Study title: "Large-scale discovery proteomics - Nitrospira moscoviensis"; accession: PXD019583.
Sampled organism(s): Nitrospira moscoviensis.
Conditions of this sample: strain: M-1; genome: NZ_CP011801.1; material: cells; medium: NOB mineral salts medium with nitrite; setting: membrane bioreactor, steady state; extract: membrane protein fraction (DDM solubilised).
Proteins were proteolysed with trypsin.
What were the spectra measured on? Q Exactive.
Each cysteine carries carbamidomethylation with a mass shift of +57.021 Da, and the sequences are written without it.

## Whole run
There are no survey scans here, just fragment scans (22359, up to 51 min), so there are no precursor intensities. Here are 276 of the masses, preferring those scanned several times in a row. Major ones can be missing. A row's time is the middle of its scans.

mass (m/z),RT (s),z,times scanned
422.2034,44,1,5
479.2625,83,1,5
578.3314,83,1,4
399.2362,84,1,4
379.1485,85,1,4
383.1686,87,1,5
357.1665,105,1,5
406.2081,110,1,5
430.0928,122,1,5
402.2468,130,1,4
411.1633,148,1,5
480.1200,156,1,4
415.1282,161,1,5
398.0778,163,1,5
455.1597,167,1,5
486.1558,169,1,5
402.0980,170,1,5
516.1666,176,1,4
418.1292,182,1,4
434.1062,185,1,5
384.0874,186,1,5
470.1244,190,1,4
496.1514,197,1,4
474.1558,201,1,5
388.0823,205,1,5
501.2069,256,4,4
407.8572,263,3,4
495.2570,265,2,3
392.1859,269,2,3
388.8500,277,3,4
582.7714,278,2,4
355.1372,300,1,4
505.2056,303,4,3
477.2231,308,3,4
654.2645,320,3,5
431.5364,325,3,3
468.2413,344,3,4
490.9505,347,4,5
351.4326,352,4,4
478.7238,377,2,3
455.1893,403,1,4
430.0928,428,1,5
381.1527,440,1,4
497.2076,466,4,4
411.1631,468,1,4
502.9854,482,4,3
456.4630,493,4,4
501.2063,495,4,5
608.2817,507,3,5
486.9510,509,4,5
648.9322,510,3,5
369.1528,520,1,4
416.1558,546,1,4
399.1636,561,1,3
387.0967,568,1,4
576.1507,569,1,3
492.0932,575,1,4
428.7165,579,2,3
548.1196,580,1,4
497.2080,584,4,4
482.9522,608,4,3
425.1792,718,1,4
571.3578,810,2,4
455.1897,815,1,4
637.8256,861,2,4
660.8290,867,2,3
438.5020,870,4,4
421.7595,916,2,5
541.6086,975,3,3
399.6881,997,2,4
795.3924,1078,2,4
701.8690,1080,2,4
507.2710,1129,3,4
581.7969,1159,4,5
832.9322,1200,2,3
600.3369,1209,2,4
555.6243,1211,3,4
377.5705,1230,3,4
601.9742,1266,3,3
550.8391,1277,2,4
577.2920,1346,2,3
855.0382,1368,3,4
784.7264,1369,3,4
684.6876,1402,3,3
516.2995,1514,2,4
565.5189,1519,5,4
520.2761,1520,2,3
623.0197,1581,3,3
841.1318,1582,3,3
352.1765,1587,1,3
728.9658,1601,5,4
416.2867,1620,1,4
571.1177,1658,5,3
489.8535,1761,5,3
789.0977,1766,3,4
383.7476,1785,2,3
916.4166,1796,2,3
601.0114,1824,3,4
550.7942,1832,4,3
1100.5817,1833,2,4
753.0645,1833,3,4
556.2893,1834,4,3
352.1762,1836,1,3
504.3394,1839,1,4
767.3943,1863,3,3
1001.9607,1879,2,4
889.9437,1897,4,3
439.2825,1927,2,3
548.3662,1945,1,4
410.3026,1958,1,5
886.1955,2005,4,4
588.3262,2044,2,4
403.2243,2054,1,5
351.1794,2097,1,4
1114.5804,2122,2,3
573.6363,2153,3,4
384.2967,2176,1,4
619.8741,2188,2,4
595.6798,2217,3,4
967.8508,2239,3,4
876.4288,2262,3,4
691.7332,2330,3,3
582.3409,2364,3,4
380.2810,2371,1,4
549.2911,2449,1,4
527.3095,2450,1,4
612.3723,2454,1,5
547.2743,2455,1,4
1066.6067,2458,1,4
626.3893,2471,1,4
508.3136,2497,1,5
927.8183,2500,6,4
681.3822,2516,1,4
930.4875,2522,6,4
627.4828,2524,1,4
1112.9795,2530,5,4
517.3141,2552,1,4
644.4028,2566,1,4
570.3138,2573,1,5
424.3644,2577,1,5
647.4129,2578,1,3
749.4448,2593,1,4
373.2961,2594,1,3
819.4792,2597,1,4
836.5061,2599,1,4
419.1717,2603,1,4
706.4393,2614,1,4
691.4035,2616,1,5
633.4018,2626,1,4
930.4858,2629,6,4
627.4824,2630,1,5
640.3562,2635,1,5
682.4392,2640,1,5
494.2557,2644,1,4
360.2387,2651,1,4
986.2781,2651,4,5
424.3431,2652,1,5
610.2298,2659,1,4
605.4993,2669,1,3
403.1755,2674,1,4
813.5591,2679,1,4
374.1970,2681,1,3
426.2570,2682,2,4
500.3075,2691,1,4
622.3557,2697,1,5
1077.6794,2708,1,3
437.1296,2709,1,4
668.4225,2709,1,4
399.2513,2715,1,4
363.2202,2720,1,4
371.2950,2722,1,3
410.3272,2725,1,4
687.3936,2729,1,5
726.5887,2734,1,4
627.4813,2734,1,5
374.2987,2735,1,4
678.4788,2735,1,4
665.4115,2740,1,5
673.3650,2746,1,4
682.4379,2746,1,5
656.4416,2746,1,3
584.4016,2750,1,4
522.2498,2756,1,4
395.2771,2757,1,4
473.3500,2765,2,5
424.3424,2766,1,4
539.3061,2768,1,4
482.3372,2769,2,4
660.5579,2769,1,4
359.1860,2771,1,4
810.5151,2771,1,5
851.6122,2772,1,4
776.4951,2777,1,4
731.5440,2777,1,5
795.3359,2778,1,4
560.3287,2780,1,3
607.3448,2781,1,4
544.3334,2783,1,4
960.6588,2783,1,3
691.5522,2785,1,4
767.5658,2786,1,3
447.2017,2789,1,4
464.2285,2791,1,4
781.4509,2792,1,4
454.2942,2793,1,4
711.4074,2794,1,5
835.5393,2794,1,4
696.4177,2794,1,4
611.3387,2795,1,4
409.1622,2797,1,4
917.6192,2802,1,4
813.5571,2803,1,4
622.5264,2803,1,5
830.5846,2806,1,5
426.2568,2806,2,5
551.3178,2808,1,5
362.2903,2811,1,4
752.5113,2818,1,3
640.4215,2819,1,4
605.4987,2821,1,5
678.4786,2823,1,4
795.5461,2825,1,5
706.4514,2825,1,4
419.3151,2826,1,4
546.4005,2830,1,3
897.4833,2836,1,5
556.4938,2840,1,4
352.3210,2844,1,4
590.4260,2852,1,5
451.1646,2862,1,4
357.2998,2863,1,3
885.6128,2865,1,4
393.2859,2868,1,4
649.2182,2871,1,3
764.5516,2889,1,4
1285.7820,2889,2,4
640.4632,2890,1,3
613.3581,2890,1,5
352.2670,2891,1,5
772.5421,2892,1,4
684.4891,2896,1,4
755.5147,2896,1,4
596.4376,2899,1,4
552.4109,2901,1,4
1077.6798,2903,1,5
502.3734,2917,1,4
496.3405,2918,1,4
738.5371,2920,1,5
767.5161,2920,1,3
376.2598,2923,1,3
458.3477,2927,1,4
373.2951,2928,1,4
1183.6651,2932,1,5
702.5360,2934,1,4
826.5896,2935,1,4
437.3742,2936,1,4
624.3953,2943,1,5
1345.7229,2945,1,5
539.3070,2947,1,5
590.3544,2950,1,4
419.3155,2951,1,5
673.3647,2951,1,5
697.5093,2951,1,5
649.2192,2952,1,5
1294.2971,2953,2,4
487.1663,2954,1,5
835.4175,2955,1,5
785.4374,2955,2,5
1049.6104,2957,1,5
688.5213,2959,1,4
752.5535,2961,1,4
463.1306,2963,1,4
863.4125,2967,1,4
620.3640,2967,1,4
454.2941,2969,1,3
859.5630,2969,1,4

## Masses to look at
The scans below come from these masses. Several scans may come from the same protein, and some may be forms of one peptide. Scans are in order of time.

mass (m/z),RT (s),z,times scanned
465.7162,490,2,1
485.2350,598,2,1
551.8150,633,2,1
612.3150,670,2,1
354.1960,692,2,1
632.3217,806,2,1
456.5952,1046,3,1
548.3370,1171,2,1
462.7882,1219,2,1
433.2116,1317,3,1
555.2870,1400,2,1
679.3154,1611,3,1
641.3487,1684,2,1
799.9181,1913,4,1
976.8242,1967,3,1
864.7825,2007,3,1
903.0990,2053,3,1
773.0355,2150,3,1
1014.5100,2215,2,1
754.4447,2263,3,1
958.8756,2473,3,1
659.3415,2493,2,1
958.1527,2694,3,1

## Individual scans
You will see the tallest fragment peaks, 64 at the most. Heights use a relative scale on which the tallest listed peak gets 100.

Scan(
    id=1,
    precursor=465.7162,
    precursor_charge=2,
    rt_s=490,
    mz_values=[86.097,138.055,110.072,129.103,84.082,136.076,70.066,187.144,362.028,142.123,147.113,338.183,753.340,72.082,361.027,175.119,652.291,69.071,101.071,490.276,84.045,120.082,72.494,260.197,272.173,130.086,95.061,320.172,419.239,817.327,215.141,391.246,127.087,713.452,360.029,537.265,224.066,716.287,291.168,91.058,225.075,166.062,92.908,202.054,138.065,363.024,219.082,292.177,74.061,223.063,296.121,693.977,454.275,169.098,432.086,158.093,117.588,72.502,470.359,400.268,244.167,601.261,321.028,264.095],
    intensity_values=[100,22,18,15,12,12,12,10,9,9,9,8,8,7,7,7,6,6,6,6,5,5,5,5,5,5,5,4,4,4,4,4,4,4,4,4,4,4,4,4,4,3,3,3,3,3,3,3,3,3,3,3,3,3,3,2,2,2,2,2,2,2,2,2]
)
Proposed sequence: ITDM[+15.9949]YGSK
Confidence: very high, 99%
Ion assignments: 86.097 -> immonium L/I, 129.103 -> y1-H2O, 84.082 -> immonium K-NH3, 136.076 -> immonium Y, 187.144 -> a2, 147.113 -> y1, 753.340 -> y7-CH4SO, 652.291 -> y6-CH4SO, 130.086 -> y1-NH3, 817.327 -> y7, 215.141 -> b2, 537.265 -> y5-CH4SO, 716.287 -> y6, 291.168 -> y3, 601.261 -> y5

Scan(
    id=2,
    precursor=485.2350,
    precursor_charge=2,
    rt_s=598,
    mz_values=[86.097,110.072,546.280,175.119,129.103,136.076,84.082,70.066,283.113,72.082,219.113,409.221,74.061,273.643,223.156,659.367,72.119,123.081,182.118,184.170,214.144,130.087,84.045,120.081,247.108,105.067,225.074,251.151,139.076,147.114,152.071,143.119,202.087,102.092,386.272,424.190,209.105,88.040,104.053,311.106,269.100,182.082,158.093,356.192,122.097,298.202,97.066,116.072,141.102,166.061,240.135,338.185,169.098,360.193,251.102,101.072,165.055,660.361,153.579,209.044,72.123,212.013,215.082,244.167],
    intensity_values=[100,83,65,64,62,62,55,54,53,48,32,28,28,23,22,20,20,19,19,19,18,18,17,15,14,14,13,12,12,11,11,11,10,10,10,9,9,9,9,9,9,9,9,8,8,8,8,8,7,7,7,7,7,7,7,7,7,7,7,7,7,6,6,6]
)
Proposed sequence: M[+15.9949]YIHAYR
Confidence: very high, 99%
Ion assignments: 86.097 -> immonium L/I, 110.072 -> immonium H, 546.280 -> y4, 175.119 -> y1, 136.076 -> immonium Y, 283.113 -> a2, 409.221 -> y3, 273.643 -> y4 2+, 223.156 -> internal-IH-CO, 659.367 -> y5, 247.108 -> b2-CH4SO, 251.151 -> internal-IH, 424.190 -> b3, 209.105 -> internal-HA, 104.053 -> immonium M, 311.106 -> b2, 158.093 -> y1-NH3, 338.185 -> y2, 360.193 -> b3-CH4SO

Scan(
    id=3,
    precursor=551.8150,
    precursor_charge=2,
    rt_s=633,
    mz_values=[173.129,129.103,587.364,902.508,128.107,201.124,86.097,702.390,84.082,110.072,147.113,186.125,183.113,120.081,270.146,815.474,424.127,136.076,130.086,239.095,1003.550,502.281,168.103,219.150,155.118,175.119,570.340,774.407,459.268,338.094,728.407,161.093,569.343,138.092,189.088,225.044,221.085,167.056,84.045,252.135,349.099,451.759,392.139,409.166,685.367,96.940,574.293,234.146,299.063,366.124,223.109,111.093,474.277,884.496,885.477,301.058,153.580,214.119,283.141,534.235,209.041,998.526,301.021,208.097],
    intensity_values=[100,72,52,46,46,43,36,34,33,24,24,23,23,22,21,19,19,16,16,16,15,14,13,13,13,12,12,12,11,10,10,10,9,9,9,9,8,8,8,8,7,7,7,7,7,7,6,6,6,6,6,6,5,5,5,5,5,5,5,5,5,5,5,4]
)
Proposed sequence: VTSLDIRGNK
Confidence: very high, 99%
Ion assignments: 173.129 -> a2, 129.103 -> y1-H2O, 587.364 -> y5, 902.508 -> y8, 201.124 -> b2, 86.097 -> immonium L/I, 702.390 -> y6, 84.082 -> immonium K-NH3, 147.113 -> y1, 183.113 -> b2-H2O, 270.146 -> b3-H2O, 815.474 -> y7, 130.086 -> y1-NH3, 1003.550 -> y9, 502.281 -> y9 2+, 570.340 -> y5-NH3, 161.093 -> internal-TS-CO, 189.088 -> internal-TS, 451.759 -> y8 2+, 685.367 -> y6-NH3, 474.277 -> y4, 884.496 -> y8-H2O, 885.477 -> y8-NH3

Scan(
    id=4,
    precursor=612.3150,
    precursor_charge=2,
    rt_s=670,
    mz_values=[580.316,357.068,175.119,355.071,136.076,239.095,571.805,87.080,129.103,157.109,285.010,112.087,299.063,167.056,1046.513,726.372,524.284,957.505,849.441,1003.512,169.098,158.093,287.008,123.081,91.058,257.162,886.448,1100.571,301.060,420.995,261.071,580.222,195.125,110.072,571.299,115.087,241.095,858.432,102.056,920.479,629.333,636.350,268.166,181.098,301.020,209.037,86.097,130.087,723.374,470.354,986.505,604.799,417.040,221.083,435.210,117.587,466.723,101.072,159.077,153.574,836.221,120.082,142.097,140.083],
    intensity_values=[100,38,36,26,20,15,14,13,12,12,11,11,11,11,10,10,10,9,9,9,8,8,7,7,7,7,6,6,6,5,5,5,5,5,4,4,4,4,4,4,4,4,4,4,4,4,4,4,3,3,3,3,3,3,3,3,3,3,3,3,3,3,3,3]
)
Proposed sequence: RM[+15.9949]APVESYVR
Confidence: very high, 99%
Ion assignments: 580.316 -> parent-CH4SO 2+, 175.119 -> y1, 136.076 -> immonium Y, 157.109 -> y1-H2O, 112.087 -> immonium R-NH3, 524.284 -> y4, 849.441 -> y7, 1003.512 -> y9-CH4SO, 158.093 -> y1-NH3, 257.162 -> y2-NH3, 571.299 -> b5, 102.056 -> immonium E, 920.479 -> y8, 723.374 -> b7-CH4SO

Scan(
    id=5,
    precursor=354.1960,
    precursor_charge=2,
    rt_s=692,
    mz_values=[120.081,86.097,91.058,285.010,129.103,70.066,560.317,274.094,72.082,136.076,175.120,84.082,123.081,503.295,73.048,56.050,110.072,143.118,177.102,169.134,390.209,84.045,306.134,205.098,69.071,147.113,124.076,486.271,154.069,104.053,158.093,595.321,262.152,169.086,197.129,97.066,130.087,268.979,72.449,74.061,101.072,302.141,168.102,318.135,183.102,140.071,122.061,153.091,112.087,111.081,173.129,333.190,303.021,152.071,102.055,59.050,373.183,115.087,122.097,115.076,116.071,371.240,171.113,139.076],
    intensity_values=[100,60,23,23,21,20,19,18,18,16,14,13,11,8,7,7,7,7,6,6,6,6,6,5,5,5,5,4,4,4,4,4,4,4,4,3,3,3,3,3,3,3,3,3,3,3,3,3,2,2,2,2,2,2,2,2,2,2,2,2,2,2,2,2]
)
Proposed sequence: FGGLSAR
Confidence: high, 85%
Ion assignments: 120.081 -> immonium F, 86.097 -> immonium L/I, 560.317 -> y6, 175.120 -> y1, 503.295 -> y5, 143.118 -> internal-GL-CO, 177.102 -> a2, 205.098 -> b2, 486.271 -> y5-NH3, 158.093 -> y1-NH3, 112.087 -> immonium R-NH3, 333.190 -> y3, 171.113 -> internal-GL

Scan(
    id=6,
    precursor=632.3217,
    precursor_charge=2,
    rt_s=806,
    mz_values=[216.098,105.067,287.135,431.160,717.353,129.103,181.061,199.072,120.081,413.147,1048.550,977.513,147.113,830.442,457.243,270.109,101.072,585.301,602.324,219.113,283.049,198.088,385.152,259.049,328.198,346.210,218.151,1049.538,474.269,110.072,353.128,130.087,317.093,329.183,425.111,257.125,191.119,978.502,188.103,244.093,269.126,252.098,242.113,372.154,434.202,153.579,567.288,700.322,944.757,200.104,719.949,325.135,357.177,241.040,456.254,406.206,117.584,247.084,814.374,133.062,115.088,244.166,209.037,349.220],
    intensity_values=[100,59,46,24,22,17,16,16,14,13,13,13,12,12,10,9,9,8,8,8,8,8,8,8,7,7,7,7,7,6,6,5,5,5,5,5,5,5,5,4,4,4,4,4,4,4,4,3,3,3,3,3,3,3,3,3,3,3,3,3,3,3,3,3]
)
Proposed sequence: SQAFLDQQQAK
Confidence: very high, 99%
Ion assignments: 216.098 -> b2, 287.135 -> b3, 717.353 -> y6, 129.103 -> y1-H2O, 199.072 -> b2-NH3, 120.081 -> immonium F, 1048.550 -> y9, 977.513 -> y8, 147.113 -> y1, 830.442 -> y7, 457.243 -> y4-NH3, 270.109 -> b3-NH3, 101.072 -> immonium Q, 585.301 -> y5-NH3, 602.324 -> y5, 219.113 -> internal-AF, 198.088 -> b2-H2O, 328.198 -> y3-H2O, 346.210 -> y3, 218.151 -> y2, 474.269 -> y4, 130.087 -> y1-NH3, 329.183 -> y3-NH3, 257.125 -> internal-QQ, 191.119 -> internal-AF-CO, 188.103 -> a2, 244.093 -> internal-DQ, 269.126 -> b3-H2O, 372.154 -> internal-DQQ, 434.202 -> b4, 700.322 -> y6-NH3, 200.104 -> internal-QA, 357.177 -> internal-LDQ

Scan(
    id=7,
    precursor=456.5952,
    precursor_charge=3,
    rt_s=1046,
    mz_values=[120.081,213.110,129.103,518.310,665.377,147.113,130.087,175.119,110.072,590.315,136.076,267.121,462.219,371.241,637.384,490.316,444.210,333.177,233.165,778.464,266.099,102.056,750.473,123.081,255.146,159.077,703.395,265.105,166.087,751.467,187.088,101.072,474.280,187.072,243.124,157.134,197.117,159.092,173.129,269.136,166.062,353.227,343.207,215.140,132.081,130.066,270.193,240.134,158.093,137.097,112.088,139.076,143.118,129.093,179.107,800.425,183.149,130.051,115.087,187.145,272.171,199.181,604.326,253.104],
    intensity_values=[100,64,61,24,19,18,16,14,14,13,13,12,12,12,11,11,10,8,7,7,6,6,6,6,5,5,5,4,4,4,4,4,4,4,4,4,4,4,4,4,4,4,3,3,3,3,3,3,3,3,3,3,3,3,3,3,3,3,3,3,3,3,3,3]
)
Proposed sequence: RLTFFIKEGEK
Confidence: very high, 99%
Ion assignments: 120.081 -> immonium F, 129.103 -> y1-H2O, 518.310 -> b4, 665.377 -> b5, 147.113 -> y1, 130.087 -> y1-NH3, 590.315 -> y5, 462.219 -> y4, 371.241 -> b3, 637.384 -> a5, 490.316 -> a4, 444.210 -> y4-H2O, 333.177 -> y3, 778.464 -> b6, 102.056 -> immonium E, 750.473 -> a6, 159.077 -> internal-EG-CO, 703.395 -> y6, 187.072 -> internal-EG, 353.227 -> b3-H2O, 215.140 -> internal-LT, 270.193 -> b2, 112.088 -> immonium R-NH3, 187.145 -> internal-LT-CO

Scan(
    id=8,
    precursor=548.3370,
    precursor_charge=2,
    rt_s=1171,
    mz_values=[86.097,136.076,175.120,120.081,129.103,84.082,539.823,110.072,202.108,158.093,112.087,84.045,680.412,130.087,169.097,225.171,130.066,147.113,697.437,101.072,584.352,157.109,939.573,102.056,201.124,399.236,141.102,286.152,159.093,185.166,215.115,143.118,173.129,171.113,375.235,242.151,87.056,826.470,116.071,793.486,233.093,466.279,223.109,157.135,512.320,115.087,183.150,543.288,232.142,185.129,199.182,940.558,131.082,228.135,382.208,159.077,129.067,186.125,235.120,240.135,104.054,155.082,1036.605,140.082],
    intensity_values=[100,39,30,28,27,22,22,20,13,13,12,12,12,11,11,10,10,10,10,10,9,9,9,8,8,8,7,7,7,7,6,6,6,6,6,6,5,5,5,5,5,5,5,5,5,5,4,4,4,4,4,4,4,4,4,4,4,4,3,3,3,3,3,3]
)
Proposed sequence: RIELPAIAGR
Confidence: very high, 99%
Ion assignments: 86.097 -> immonium L/I, 175.120 -> y1, 539.823 -> parent-NH3 2+, 158.093 -> y1-NH3, 112.087 -> immonium R-NH3, 84.045 -> immonium E-H2O, 680.412 -> b6, 697.437 -> y7, 584.352 -> y6, 157.109 -> y1-H2O, 939.573 -> y9, 102.056 -> immonium E, 399.236 -> b3, 286.152 -> y3-NH3, 215.115 -> y2-NH3, 242.151 -> internal-IAG, 826.470 -> y8, 793.486 -> b7, 512.320 -> b4, 232.142 -> y2, 382.208 -> b3-NH3

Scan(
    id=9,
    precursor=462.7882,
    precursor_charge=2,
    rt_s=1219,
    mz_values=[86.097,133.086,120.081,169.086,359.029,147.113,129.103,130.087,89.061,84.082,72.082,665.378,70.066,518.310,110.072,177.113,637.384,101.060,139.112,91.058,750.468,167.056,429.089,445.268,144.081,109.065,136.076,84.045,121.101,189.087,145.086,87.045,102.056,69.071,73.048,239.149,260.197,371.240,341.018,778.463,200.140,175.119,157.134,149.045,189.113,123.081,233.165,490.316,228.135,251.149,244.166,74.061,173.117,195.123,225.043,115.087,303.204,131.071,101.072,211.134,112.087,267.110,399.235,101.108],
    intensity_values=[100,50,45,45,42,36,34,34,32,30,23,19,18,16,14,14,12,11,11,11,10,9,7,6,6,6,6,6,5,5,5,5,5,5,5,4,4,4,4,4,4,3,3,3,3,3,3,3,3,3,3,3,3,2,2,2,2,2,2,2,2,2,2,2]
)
Against scan 7, the neutral mass is about 443.20 Da lighter. Recurring here: that scan's b3, b4, b5, b6 and y1. Moved by the same mass: scan 7's y6 to 260.197 (y2 here).
Proposed sequence: RLTFFIK
Confidence: high, 85%
Ion assignments: 86.097 -> immonium L/I, 120.081 -> immonium F, 147.113 -> y1, 129.103 -> y1-H2O, 130.087 -> y1-NH3, 84.082 -> immonium K-NH3, 665.378 -> b5, 518.310 -> b4, 637.384 -> a5, 750.468 -> a6, 260.197 -> y2, 371.240 -> b3, 778.463 -> b6, 490.316 -> a4, 74.061 -> immonium T, 112.087 -> immonium R-NH3, 101.108 -> immonium K

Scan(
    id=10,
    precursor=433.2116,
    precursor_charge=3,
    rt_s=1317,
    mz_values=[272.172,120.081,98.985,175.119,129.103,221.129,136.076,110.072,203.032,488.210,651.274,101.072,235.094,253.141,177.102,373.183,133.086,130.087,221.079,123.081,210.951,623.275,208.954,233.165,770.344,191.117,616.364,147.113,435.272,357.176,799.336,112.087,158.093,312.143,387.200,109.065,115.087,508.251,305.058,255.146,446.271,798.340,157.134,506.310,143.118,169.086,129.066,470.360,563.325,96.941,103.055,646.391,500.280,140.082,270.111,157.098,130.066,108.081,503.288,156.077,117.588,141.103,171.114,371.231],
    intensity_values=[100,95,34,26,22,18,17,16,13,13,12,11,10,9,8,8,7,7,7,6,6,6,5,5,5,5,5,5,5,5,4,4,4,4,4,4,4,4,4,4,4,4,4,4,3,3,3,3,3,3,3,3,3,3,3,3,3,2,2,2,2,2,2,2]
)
Proposed sequence: DTRDYFLDPR
Confidence: very high, 99%
Ion assignments: 272.172 -> y2, 120.081 -> immonium F, 175.119 -> y1, 136.076 -> immonium Y, 488.210 -> b4, 651.274 -> b5, 373.183 -> b3, 623.275 -> a5, 770.344 -> a6, 112.087 -> immonium R-NH3, 158.093 -> y1-NH3, 387.200 -> y3, 255.146 -> y2-NH3, 798.340 -> b6, 500.280 -> y4

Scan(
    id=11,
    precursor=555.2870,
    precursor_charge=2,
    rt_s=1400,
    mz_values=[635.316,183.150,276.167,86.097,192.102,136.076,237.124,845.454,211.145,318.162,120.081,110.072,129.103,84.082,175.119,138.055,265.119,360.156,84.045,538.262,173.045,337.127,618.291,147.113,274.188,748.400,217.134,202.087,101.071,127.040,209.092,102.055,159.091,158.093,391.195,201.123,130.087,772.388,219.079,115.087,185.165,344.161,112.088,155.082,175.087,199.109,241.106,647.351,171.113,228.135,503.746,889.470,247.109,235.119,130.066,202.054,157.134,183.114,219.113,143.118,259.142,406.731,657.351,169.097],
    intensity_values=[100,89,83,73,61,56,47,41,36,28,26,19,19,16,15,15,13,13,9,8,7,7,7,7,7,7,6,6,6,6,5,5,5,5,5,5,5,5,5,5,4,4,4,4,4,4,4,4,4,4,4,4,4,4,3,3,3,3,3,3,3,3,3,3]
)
Proposed sequence: YTPLPFDTR
Confidence: very high, 99%
Ion assignments: 635.316 -> y5, 183.150 -> internal-PL-CO, 276.167 -> y2, 86.097 -> immonium L/I, 136.076 -> immonium Y, 237.124 -> a2, 845.454 -> y7, 211.145 -> internal-PL, 318.162 -> y5 2+, 120.081 -> immonium F, 175.119 -> y1, 265.119 -> b2, 360.156 -> internal-PFD, 538.262 -> y4, 618.291 -> y5-NH3, 748.400 -> y6, 158.093 -> y1-NH3, 391.195 -> y3, 344.161 -> b3-H2O, 112.088 -> immonium R-NH3, 199.109 -> internal-TP, 171.113 -> internal-TP-CO, 247.109 -> b2-H2O, 259.142 -> y2-NH3

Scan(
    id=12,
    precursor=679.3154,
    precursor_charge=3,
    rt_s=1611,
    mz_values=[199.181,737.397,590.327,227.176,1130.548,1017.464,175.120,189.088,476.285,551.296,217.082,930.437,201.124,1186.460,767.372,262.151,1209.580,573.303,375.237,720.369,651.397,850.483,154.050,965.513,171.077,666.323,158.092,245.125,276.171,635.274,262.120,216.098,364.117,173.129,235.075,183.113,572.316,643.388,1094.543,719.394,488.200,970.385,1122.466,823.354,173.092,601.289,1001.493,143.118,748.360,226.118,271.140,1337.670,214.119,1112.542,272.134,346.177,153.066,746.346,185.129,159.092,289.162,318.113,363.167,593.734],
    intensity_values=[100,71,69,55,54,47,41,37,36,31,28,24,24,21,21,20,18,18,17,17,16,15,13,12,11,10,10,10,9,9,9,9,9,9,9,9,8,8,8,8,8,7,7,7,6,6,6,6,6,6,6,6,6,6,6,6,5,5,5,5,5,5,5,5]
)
Proposed sequence: SEM[+15.9949]STFKDEDIFNTISR
Confidence: very high, 99%
Ion assignments: 737.397 -> y6, 590.327 -> y5, 175.120 -> y1, 189.088 -> a2, 476.285 -> y4, 217.082 -> b2, 201.124 -> internal-IS, 1186.460 -> b10, 262.151 -> y2, 1209.580 -> y10, 573.303 -> y5-NH3, 375.237 -> y3, 720.369 -> y6-NH3, 850.483 -> y7, 965.513 -> y8, 158.092 -> y1-NH3, 245.125 -> y2-NH3, 276.171 -> internal-FK, 635.274 -> b6-CH4SO, 262.120 -> internal-FN, 216.098 -> internal-NT, 364.117 -> b3, 173.129 -> internal-IS-CO, 235.075 -> internal-M[+15.9949]S, 183.113 -> internal-IS-H2O, 572.316 -> y5-H2O, 1094.543 -> y9, 719.394 -> y6-H2O, 488.200 -> b5-CH4SO, 1122.466 -> b10-CH4SO, 1337.670 -> y11, 363.167 -> internal-FNT, 593.734 -> b10 2+

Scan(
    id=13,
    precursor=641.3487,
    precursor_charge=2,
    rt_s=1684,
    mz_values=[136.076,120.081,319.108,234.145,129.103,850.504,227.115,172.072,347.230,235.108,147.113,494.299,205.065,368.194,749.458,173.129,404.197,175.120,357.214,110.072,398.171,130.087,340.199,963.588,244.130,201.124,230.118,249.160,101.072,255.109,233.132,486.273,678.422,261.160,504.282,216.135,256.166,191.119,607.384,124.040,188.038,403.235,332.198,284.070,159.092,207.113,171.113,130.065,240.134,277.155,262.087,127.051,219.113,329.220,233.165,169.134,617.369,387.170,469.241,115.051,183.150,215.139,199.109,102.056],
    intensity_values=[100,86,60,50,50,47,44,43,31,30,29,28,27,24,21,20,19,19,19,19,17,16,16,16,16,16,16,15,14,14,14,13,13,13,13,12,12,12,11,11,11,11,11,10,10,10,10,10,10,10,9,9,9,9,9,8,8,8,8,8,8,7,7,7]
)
Proposed sequence: GGGM[+15.9949]ITAALFLSK
Confidence: very high, 99%
Ion assignments: 120.081 -> immonium F, 319.108 -> b4, 234.145 -> y2, 129.103 -> y1-H2O, 850.504 -> y8, 172.072 -> b3, 347.230 -> y3, 147.113 -> y1, 494.299 -> y4, 368.194 -> b5-CH4SO, 749.458 -> y7, 357.214 -> internal-ITAA, 130.087 -> y1-NH3, 963.588 -> y9, 244.130 -> internal-TAA, 255.109 -> b4-CH4SO, 678.422 -> y6, 216.135 -> y2-H2O, 256.166 -> internal-AAL, 607.384 -> y5, 403.235 -> internal-AALF, 332.198 -> internal-ALF, 262.087 -> internal-GGM[+15.9949], 329.220 -> y3-H2O, 469.241 -> b6-CH4SO, 115.051 -> b2

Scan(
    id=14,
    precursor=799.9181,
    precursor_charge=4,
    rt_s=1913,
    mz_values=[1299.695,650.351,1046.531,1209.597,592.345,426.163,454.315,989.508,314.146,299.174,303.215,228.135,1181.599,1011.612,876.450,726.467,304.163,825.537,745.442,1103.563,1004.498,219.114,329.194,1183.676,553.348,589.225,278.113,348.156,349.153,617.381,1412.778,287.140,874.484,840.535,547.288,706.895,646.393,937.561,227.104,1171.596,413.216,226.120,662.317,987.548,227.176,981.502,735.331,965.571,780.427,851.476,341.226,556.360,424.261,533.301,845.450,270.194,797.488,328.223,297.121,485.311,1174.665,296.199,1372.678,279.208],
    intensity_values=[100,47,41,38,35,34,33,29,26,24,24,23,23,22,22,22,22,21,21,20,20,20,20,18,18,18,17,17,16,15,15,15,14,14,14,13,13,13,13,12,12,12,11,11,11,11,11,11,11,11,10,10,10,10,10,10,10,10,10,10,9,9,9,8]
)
Proposed sequence: IRLAYQEDGYYNAQVIPVVQTLDEDRK
Confidence: very high, 99%
Ion assignments: 1299.695 -> y11, 650.351 -> y11 2+, 1046.531 -> b9, 1209.597 -> b10, 454.315 -> b4, 989.508 -> b8, 314.146 -> internal-NAQ, 299.174 -> internal-AQV, 303.215 -> y2, 228.135 -> internal-QV, 1181.599 -> a10, 876.450 -> y7, 745.442 -> b6, 1103.563 -> y9, 1004.498 -> y8, 278.113 -> internal-YN, 349.153 -> internal-YNA, 617.381 -> b5, 1412.778 -> y12, 874.484 -> b7, 547.288 -> y4, 706.895 -> y12 2+, 413.216 -> internal-NAQV, 662.317 -> y5, 735.331 -> b12-NH3 2+, 270.194 -> b2, 296.199 -> internal-PVV, 1372.678 -> b11

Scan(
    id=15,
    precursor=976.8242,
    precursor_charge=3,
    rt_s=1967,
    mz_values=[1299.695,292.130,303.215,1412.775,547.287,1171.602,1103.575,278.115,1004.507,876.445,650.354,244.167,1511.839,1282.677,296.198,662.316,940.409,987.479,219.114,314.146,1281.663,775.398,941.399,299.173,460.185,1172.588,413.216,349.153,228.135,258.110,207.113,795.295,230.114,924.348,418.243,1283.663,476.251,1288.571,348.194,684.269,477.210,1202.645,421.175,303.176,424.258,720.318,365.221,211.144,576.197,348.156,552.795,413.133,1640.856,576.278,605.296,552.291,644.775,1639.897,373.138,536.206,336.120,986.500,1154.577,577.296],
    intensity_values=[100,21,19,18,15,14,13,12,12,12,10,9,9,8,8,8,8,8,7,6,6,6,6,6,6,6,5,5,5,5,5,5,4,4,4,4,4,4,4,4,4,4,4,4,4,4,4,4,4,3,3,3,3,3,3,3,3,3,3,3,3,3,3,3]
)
Proposed sequence: LAYQEDGYYNAQVIPVVQTLDEDRK with an M+1 precursor
Confidence: very high, 98%
Ion assignments: 1299.695 -> y11, 292.130 -> internal-YQ, 303.215 -> y2, 1412.775 -> y12, 547.287 -> y4, 1103.575 -> y9, 278.115 -> internal-YN, 1004.507 -> y8, 876.445 -> y7, 650.354 -> y11 2+, 1511.839 -> y13, 1282.677 -> y11-NH3, 296.198 -> internal-PVV, 662.316 -> y5, 940.409 -> b8, 987.479 -> y8-NH3, 314.146 -> internal-NAQ, 775.398 -> y6, 299.173 -> internal-AQV, 413.216 -> internal-NAQV, 349.153 -> internal-YNA, 228.135 -> internal-QV, 258.110 -> internal-QE, 230.114 -> internal-QT, 418.243 -> y3, 476.251 -> b4, 348.194 -> b3, 477.210 -> internal-YNAQ, 1202.645 -> y10, 421.175 -> internal-YQE, 424.258 -> internal-PVVQ, 720.318 -> b6, 211.144 -> internal-IP, 552.795 -> y9 2+ 13C, 605.296 -> b5, 552.291 -> y9 2+, 1639.897 -> y14, 373.138 -> internal-QED, 336.120 -> internal-DGY, 986.500 -> y8-H2O

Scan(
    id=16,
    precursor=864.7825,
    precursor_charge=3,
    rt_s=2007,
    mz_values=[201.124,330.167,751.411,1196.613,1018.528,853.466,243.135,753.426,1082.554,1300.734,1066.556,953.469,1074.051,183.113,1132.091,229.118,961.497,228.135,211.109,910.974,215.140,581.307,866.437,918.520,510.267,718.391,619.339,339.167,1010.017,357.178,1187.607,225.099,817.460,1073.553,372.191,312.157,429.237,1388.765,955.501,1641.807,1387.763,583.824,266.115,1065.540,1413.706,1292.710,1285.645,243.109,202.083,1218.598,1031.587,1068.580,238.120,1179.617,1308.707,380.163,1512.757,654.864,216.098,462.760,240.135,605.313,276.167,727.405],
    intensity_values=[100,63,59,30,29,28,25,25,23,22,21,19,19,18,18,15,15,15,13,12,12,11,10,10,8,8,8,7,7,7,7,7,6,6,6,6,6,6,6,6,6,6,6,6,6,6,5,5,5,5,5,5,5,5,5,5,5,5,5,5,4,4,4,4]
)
Proposed sequence: TVEVQNTDAEGRLILSDGLAYATR
Confidence: very high, 99%
Ion assignments: 201.124 -> b2, 330.167 -> b3, 751.411 -> y7, 1196.613 -> y22 2+, 1018.528 -> y19 2+, 853.466 -> y16 2+, 753.426 -> y14 2+, 1082.554 -> y20 2+, 1066.556 -> y10, 953.469 -> y9, 1074.051 -> y20-NH3 2+, 183.113 -> b2-H2O, 1132.091 -> y21 2+, 229.118 -> internal-VE, 961.497 -> y18 2+, 228.135 -> internal-VQ, 211.109 -> internal-VE-H2O, 910.974 -> y17 2+, 581.307 -> y5, 866.437 -> y8, 510.267 -> y4, 339.167 -> internal-EVQ-H2O, 1010.017 -> y19-NH3 2+, 357.178 -> internal-EVQ, 1187.607 -> y22-H2O 2+, 1073.553 -> y20-H2O 2+, 312.157 -> b3-H2O, 429.237 -> b4, 1413.706 -> b13, 1292.710 -> y12, 243.109 -> internal-QN, 216.098 -> internal-NT, 276.167 -> y2

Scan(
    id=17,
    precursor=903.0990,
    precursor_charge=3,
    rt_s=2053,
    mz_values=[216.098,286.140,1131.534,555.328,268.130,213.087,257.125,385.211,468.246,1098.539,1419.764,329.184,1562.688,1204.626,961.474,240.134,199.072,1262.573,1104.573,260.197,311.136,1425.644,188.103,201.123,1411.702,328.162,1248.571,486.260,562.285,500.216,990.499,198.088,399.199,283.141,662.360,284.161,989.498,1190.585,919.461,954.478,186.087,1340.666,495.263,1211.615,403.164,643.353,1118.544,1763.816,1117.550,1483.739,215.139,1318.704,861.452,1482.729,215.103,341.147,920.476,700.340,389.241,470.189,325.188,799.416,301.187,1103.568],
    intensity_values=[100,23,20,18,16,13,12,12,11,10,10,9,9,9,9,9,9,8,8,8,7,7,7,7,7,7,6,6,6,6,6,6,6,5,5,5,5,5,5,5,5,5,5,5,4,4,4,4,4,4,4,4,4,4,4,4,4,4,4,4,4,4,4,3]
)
Proposed sequence: TNLPDFGTVTVHYMPDQECLELK
Confidence: high, 90%
Ion assignments: 216.098 -> b2, 1131.534 -> y9, 329.184 -> b3, 1562.688 -> y12, 199.072 -> b2-NH3, 1262.573 -> y10, 260.197 -> y2, 1425.644 -> y11, 188.103 -> a2, 198.088 -> b2-H2O, 662.360 -> y5, 919.461 -> y7, 403.164 -> internal-ECL, 341.147 -> internal-PDQ, 389.241 -> y3, 470.189 -> internal-PDQE, 325.188 -> internal-NLP, 301.187 -> a3

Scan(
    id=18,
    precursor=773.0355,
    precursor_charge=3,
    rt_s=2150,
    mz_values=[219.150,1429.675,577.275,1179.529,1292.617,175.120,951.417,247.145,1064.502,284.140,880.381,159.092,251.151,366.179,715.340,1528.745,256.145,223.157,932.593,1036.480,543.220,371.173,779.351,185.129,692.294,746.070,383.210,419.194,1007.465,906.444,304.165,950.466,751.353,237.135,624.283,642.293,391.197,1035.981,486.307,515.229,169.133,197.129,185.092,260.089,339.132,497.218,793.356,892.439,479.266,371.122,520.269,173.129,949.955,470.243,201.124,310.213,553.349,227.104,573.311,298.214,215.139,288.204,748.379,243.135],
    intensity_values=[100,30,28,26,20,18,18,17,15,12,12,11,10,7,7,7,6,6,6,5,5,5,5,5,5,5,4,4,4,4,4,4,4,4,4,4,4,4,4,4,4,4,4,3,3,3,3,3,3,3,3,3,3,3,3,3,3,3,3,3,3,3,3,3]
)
Proposed sequence: FVGDSPWVHLDIASTDWSER
Confidence: very high, 99%
Ion assignments: 219.150 -> a2, 1429.675 -> y12, 577.275 -> y4, 1179.529 -> y10, 1292.617 -> y11, 175.120 -> y1, 951.417 -> y8, 247.145 -> b2, 1064.502 -> y9, 284.140 -> internal-PW, 880.381 -> y7, 159.092 -> immonium W, 251.151 -> internal-HL, 366.179 -> internal-HLD, 715.340 -> y12 2+, 1528.745 -> y13, 256.145 -> internal-PW-CO, 223.157 -> internal-HL-CO, 1036.480 -> y18 2+ 13C, 371.173 -> internal-SPW, 185.129 -> internal-IA, 692.294 -> y5, 383.210 -> internal-PWV, 419.194 -> b4, 1007.465 -> b18 2+, 906.444 -> y15 2+, 304.165 -> b3, 237.135 -> internal-VH, 391.197 -> y3, 1035.981 -> y18 2+, 185.092 -> internal-SP, 260.089 -> internal-GDS, 793.356 -> y6, 479.266 -> internal-HLDI, 520.269 -> internal-PWVH, 949.955 -> y16 2+, 470.243 -> internal-SPWV, 748.379 -> internal-PWVHLD

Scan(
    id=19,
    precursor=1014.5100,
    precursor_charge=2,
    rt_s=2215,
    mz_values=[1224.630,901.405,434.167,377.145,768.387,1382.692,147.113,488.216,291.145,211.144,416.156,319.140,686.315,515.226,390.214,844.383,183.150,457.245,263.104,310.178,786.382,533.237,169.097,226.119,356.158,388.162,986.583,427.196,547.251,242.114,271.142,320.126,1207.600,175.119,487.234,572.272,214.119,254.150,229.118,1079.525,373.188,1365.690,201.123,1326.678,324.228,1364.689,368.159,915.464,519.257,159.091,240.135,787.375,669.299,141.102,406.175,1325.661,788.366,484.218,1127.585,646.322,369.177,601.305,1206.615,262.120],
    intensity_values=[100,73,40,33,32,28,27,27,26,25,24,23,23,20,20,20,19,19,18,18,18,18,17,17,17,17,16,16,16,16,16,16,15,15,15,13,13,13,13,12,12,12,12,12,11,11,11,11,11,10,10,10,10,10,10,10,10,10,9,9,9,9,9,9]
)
Proposed sequence: VGGGFDLGTPLLGGTNDFYK
Confidence: very high, 99%
Ion assignments: 1224.630 -> y11, 901.405 -> y8, 377.145 -> internal-NDF, 1382.692 -> y13, 147.113 -> y1, 211.144 -> internal-PL, 319.140 -> internal-GGGF, 686.315 -> y5, 515.226 -> b6-H2O, 844.383 -> y7, 183.150 -> internal-PL-CO, 457.245 -> y3, 263.104 -> internal-FD, 310.178 -> y2, 786.382 -> b9-H2O, 533.237 -> b6, 271.142 -> b4, 320.126 -> internal-GFD, 1207.600 -> y11-NH3, 572.272 -> y4, 214.119 -> b3, 229.118 -> internal-DL, 1365.690 -> y13-H2O 13C, 201.123 -> internal-DL-CO, 324.228 -> internal-PLL, 1364.689 -> y13-H2O, 1325.661 -> y12, 1127.585 -> y10, 646.322 -> b7, 1206.615 -> y11-H2O, 262.120 -> internal-GGF

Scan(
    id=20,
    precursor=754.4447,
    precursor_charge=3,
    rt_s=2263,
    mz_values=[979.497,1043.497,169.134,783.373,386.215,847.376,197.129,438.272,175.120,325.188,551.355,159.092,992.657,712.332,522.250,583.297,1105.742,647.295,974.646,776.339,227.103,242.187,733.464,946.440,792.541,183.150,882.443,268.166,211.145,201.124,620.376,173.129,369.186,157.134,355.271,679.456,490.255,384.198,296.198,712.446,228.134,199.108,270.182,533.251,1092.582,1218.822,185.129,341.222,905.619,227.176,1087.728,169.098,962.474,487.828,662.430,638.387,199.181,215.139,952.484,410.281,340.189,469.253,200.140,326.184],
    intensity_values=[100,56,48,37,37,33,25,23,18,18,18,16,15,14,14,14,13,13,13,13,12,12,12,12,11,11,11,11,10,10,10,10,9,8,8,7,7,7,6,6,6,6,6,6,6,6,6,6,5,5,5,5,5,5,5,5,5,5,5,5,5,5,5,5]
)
Proposed sequence: LKLPLNLISILPVAENM[+15.9949]PGGR
Confidence: very high, 99%
Ion assignments: 979.497 -> y10-CH4SO, 1043.497 -> y10, 169.134 -> b3-H2O 2+, 783.373 -> y8-CH4SO, 386.215 -> y4, 847.376 -> y8, 197.129 -> internal-PV, 438.272 -> internal-LPLN, 175.120 -> y1, 325.188 -> internal-PLN, 551.355 -> internal-PLNLI, 992.657 -> b9, 522.250 -> y10 2+, 583.297 -> y6-CH4SO, 1105.742 -> b10, 647.295 -> y6, 974.646 -> b9-H2O, 776.339 -> y7, 242.187 -> b2, 946.440 -> y9, 792.541 -> b7, 183.150 -> internal-LP-CO, 882.443 -> y9-CH4SO, 268.166 -> internal-PVA, 211.145 -> internal-LP, 201.124 -> internal-IS, 173.129 -> internal-IS-CO, 369.186 -> y4-NH3, 355.271 -> b3, 679.456 -> b6, 490.255 -> y10-CH4SO 2+, 228.134 -> internal-LN, 533.251 -> y5, 1092.582 -> y11-CH4SO, 1218.822 -> b11, 341.222 -> internal-LNL, 905.619 -> b8, 227.176 -> internal-LI, 1087.728 -> b10-H2O, 487.828 -> b9-H2O 2+, 662.430 -> b6-NH3, 638.387 -> internal-PLNLIS, 199.181 -> internal-LI-CO, 469.253 -> y5-CH4SO, 200.140 -> internal-LN-CO

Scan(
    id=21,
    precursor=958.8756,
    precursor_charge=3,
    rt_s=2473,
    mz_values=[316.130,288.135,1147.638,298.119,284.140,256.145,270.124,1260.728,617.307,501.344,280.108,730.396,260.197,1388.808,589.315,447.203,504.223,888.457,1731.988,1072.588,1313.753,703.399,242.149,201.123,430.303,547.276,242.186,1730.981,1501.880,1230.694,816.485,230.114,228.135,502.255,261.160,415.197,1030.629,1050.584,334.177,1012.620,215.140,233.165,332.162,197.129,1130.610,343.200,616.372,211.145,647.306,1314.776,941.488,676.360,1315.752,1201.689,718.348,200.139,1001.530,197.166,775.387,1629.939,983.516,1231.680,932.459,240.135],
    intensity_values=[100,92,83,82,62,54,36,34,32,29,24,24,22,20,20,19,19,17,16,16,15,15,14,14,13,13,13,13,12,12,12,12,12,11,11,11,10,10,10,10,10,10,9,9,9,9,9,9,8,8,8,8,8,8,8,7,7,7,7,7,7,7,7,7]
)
Proposed sequence: EWVPWYGLITQLKLPSFLSDAGILK
Confidence: high, 90%
Ion assignments: 316.130 -> b2, 288.135 -> a2, 1147.638 -> y11, 298.119 -> b2-H2O, 284.140 -> internal-PW, 256.145 -> internal-PW-CO, 1260.728 -> y12, 617.307 -> internal-PWYGL, 501.344 -> y5, 730.396 -> internal-PWYGLI, 260.197 -> y2, 1388.808 -> y13, 447.203 -> internal-PWY, 504.223 -> internal-PWYG, 1731.988 -> y16 13C, 703.399 -> y7, 242.149 -> internal-QL, 201.123 -> internal-LS, 430.303 -> y4, 242.186 -> y2-H2O, 1730.981 -> y16, 1501.880 -> y14, 1230.694 -> y22 2+, 816.485 -> y8, 230.114 -> internal-TQ, 261.160 -> internal-FL, 415.197 -> b3, 1050.584 -> y10, 334.177 -> internal-YGL, 215.140 -> internal-IT, 233.165 -> internal-FL-CO, 332.162 -> internal-PSF, 197.129 -> internal-VP, 1130.610 -> y11-NH3, 343.200 -> y7-H2O 2+, 616.372 -> y6, 211.145 -> internal-LP, 647.306 -> internal-PSFLSD, 1629.939 -> y15

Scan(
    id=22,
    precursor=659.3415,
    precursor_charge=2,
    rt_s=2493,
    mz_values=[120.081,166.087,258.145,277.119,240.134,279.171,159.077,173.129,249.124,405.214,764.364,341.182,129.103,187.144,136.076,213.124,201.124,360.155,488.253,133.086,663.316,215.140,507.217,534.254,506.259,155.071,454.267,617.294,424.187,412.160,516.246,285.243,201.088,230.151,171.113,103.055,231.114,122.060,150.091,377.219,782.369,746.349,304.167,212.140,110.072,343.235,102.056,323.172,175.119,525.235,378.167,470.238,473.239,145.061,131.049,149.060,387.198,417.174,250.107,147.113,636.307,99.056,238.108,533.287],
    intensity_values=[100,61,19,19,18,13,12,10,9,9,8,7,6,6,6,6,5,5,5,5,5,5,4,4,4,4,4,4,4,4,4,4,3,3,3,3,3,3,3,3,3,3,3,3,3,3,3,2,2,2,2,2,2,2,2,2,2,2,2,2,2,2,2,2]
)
Proposed sequence: TGVFEFTIGSLF
Confidence: very high, 99%
Ion assignments: 120.081 -> immonium F, 166.087 -> y1, 258.145 -> b3, 277.119 -> internal-FE, 240.134 -> b3-H2O, 279.171 -> y2, 159.077 -> b2, 173.129 -> internal-SL-CO, 249.124 -> internal-FT, 405.214 -> b4, 764.364 -> b7-H2O, 187.144 -> internal-TI-CO, 201.124 -> internal-SL, 360.155 -> internal-EFT-H2O, 663.316 -> b6-H2O, 215.140 -> internal-TI, 534.254 -> b5, 506.259 -> a5, 424.187 -> internal-FEF, 516.246 -> b5-H2O, 230.151 -> a3, 171.113 -> internal-IG, 231.114 -> internal-FT-H2O, 377.219 -> a4, 782.369 -> b7, 304.167 -> internal-GVF, 102.056 -> immonium E, 525.235 -> internal-FEFT, 378.167 -> internal-EFT, 145.061 -> internal-GS

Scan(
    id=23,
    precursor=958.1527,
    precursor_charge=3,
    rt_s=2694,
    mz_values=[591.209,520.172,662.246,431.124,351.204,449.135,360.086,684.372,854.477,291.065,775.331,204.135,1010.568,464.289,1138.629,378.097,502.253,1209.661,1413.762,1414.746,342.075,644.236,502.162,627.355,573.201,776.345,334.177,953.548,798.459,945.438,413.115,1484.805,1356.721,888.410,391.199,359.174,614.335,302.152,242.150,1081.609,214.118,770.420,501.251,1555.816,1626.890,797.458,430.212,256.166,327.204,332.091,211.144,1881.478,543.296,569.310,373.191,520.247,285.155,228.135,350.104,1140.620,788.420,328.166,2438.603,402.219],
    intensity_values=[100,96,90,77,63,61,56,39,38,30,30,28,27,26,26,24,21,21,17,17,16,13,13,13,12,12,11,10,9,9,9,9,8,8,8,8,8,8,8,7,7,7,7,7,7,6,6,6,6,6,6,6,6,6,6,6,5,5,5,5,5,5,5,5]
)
Proposed sequence: unidentified

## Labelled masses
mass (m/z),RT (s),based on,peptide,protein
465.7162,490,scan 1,ITDM[+15.9949]YGSK,Outer membrane protein assembly factor BamA (A0A0K2GH52)
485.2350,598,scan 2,M[+15.9949]YIHAYR,queF
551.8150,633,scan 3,VTSLDIRGNK,Outer membrane protein assembly factor BamA (A0A0K2GH52)
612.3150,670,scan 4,RM[+15.9949]APVESYVR,forC
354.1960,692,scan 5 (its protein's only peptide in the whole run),FGGLSAR,YhdP central domain-containing protein (A0A0K2GFA7) (rests on one peptide)
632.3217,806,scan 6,SQAFLDQQQAK,Outer membrane protein assembly factor BamA (A0A0K2GH52)
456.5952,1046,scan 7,RLTFFIKEGEK,Outer membrane protein assembly factor BamA (A0A0K2GH52)
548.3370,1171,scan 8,RIELPAIAGR,Outer membrane protein assembly factor BamA (A0A0K2GH52)
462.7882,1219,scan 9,RLTFFIK,Outer membrane protein assembly factor BamA (A0A0K2GH52)
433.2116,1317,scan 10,DTRDYFLDPR,Outer membrane protein assembly factor BamA (A0A0K2GH52)
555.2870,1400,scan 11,YTPLPFDTR,Outer membrane protein assembly factor BamA (A0A0K2GH52)
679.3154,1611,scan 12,SEM[+15.9949]STFKDEDIFNTISR,Putative dihem cytochrome c (A0A0K2G990)
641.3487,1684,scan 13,GGGM[+15.9949]ITAALFLSK,pepA
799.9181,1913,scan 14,IRLAYQEDGYYNAQVIPVVQTLDEDRK,Outer membrane protein assembly factor BamA (A0A0K2GH52)
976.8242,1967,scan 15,LAYQEDGYYNAQVIPVVQTLDEDRK with an M+1 precursor,Outer membrane protein assembly factor BamA (A0A0K2GH52)
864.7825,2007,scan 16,TVEVQNTDAEGRLILSDGLAYATR,pepA
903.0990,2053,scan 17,TNLPDFGTVTVHYMPDQECLELK,queF
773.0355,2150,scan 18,FVGDSPWVHLDIASTDWSER,pepA
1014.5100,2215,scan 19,VGGGFDLGTPLLGGTNDFYK,Outer membrane protein assembly factor BamA (A0A0K2GH52)
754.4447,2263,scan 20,LKLPLNLISILPVAENM[+15.9949]PGGR,pepA
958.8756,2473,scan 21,EWVPWYGLITQLKLPSFLSDAGILK,Outer membrane protein assembly factor BamA (A0A0K2GH52)
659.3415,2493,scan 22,TGVFEFTIGSLF,Outer membrane protein assembly factor BamA (A0A0K2GH52)
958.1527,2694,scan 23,unknown,-

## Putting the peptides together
- Scans 1, 3, 6, 7, 8, 9, 10, 11, 14, 15, 19, 21 and 22: 13 peptides of Outer membrane protein assembly factor BamA (NITMOv2_3540, A0A0K2GH52). These scans cover residues 44-63, 140-150, 156-193, 220-244, 337-344, 592-601, 606-625, 633-641 and 769-780 of its 780 residues.
- Scans 2 and 17: 2 peptides of NADPH-dependent 7-cyano-7-deazaguanine reductase (queF, A0A0K2G922). These scans cover residues 59-81 and 85-91 of its 138 residues.
- Scans 13, 16, 18 and 20: 4 peptides of Probable cytosol aminopeptidase (pepA, A0A0K2G6Y2). These scans cover residues 310-330, 345-368 and 444-476 of its 502 residues.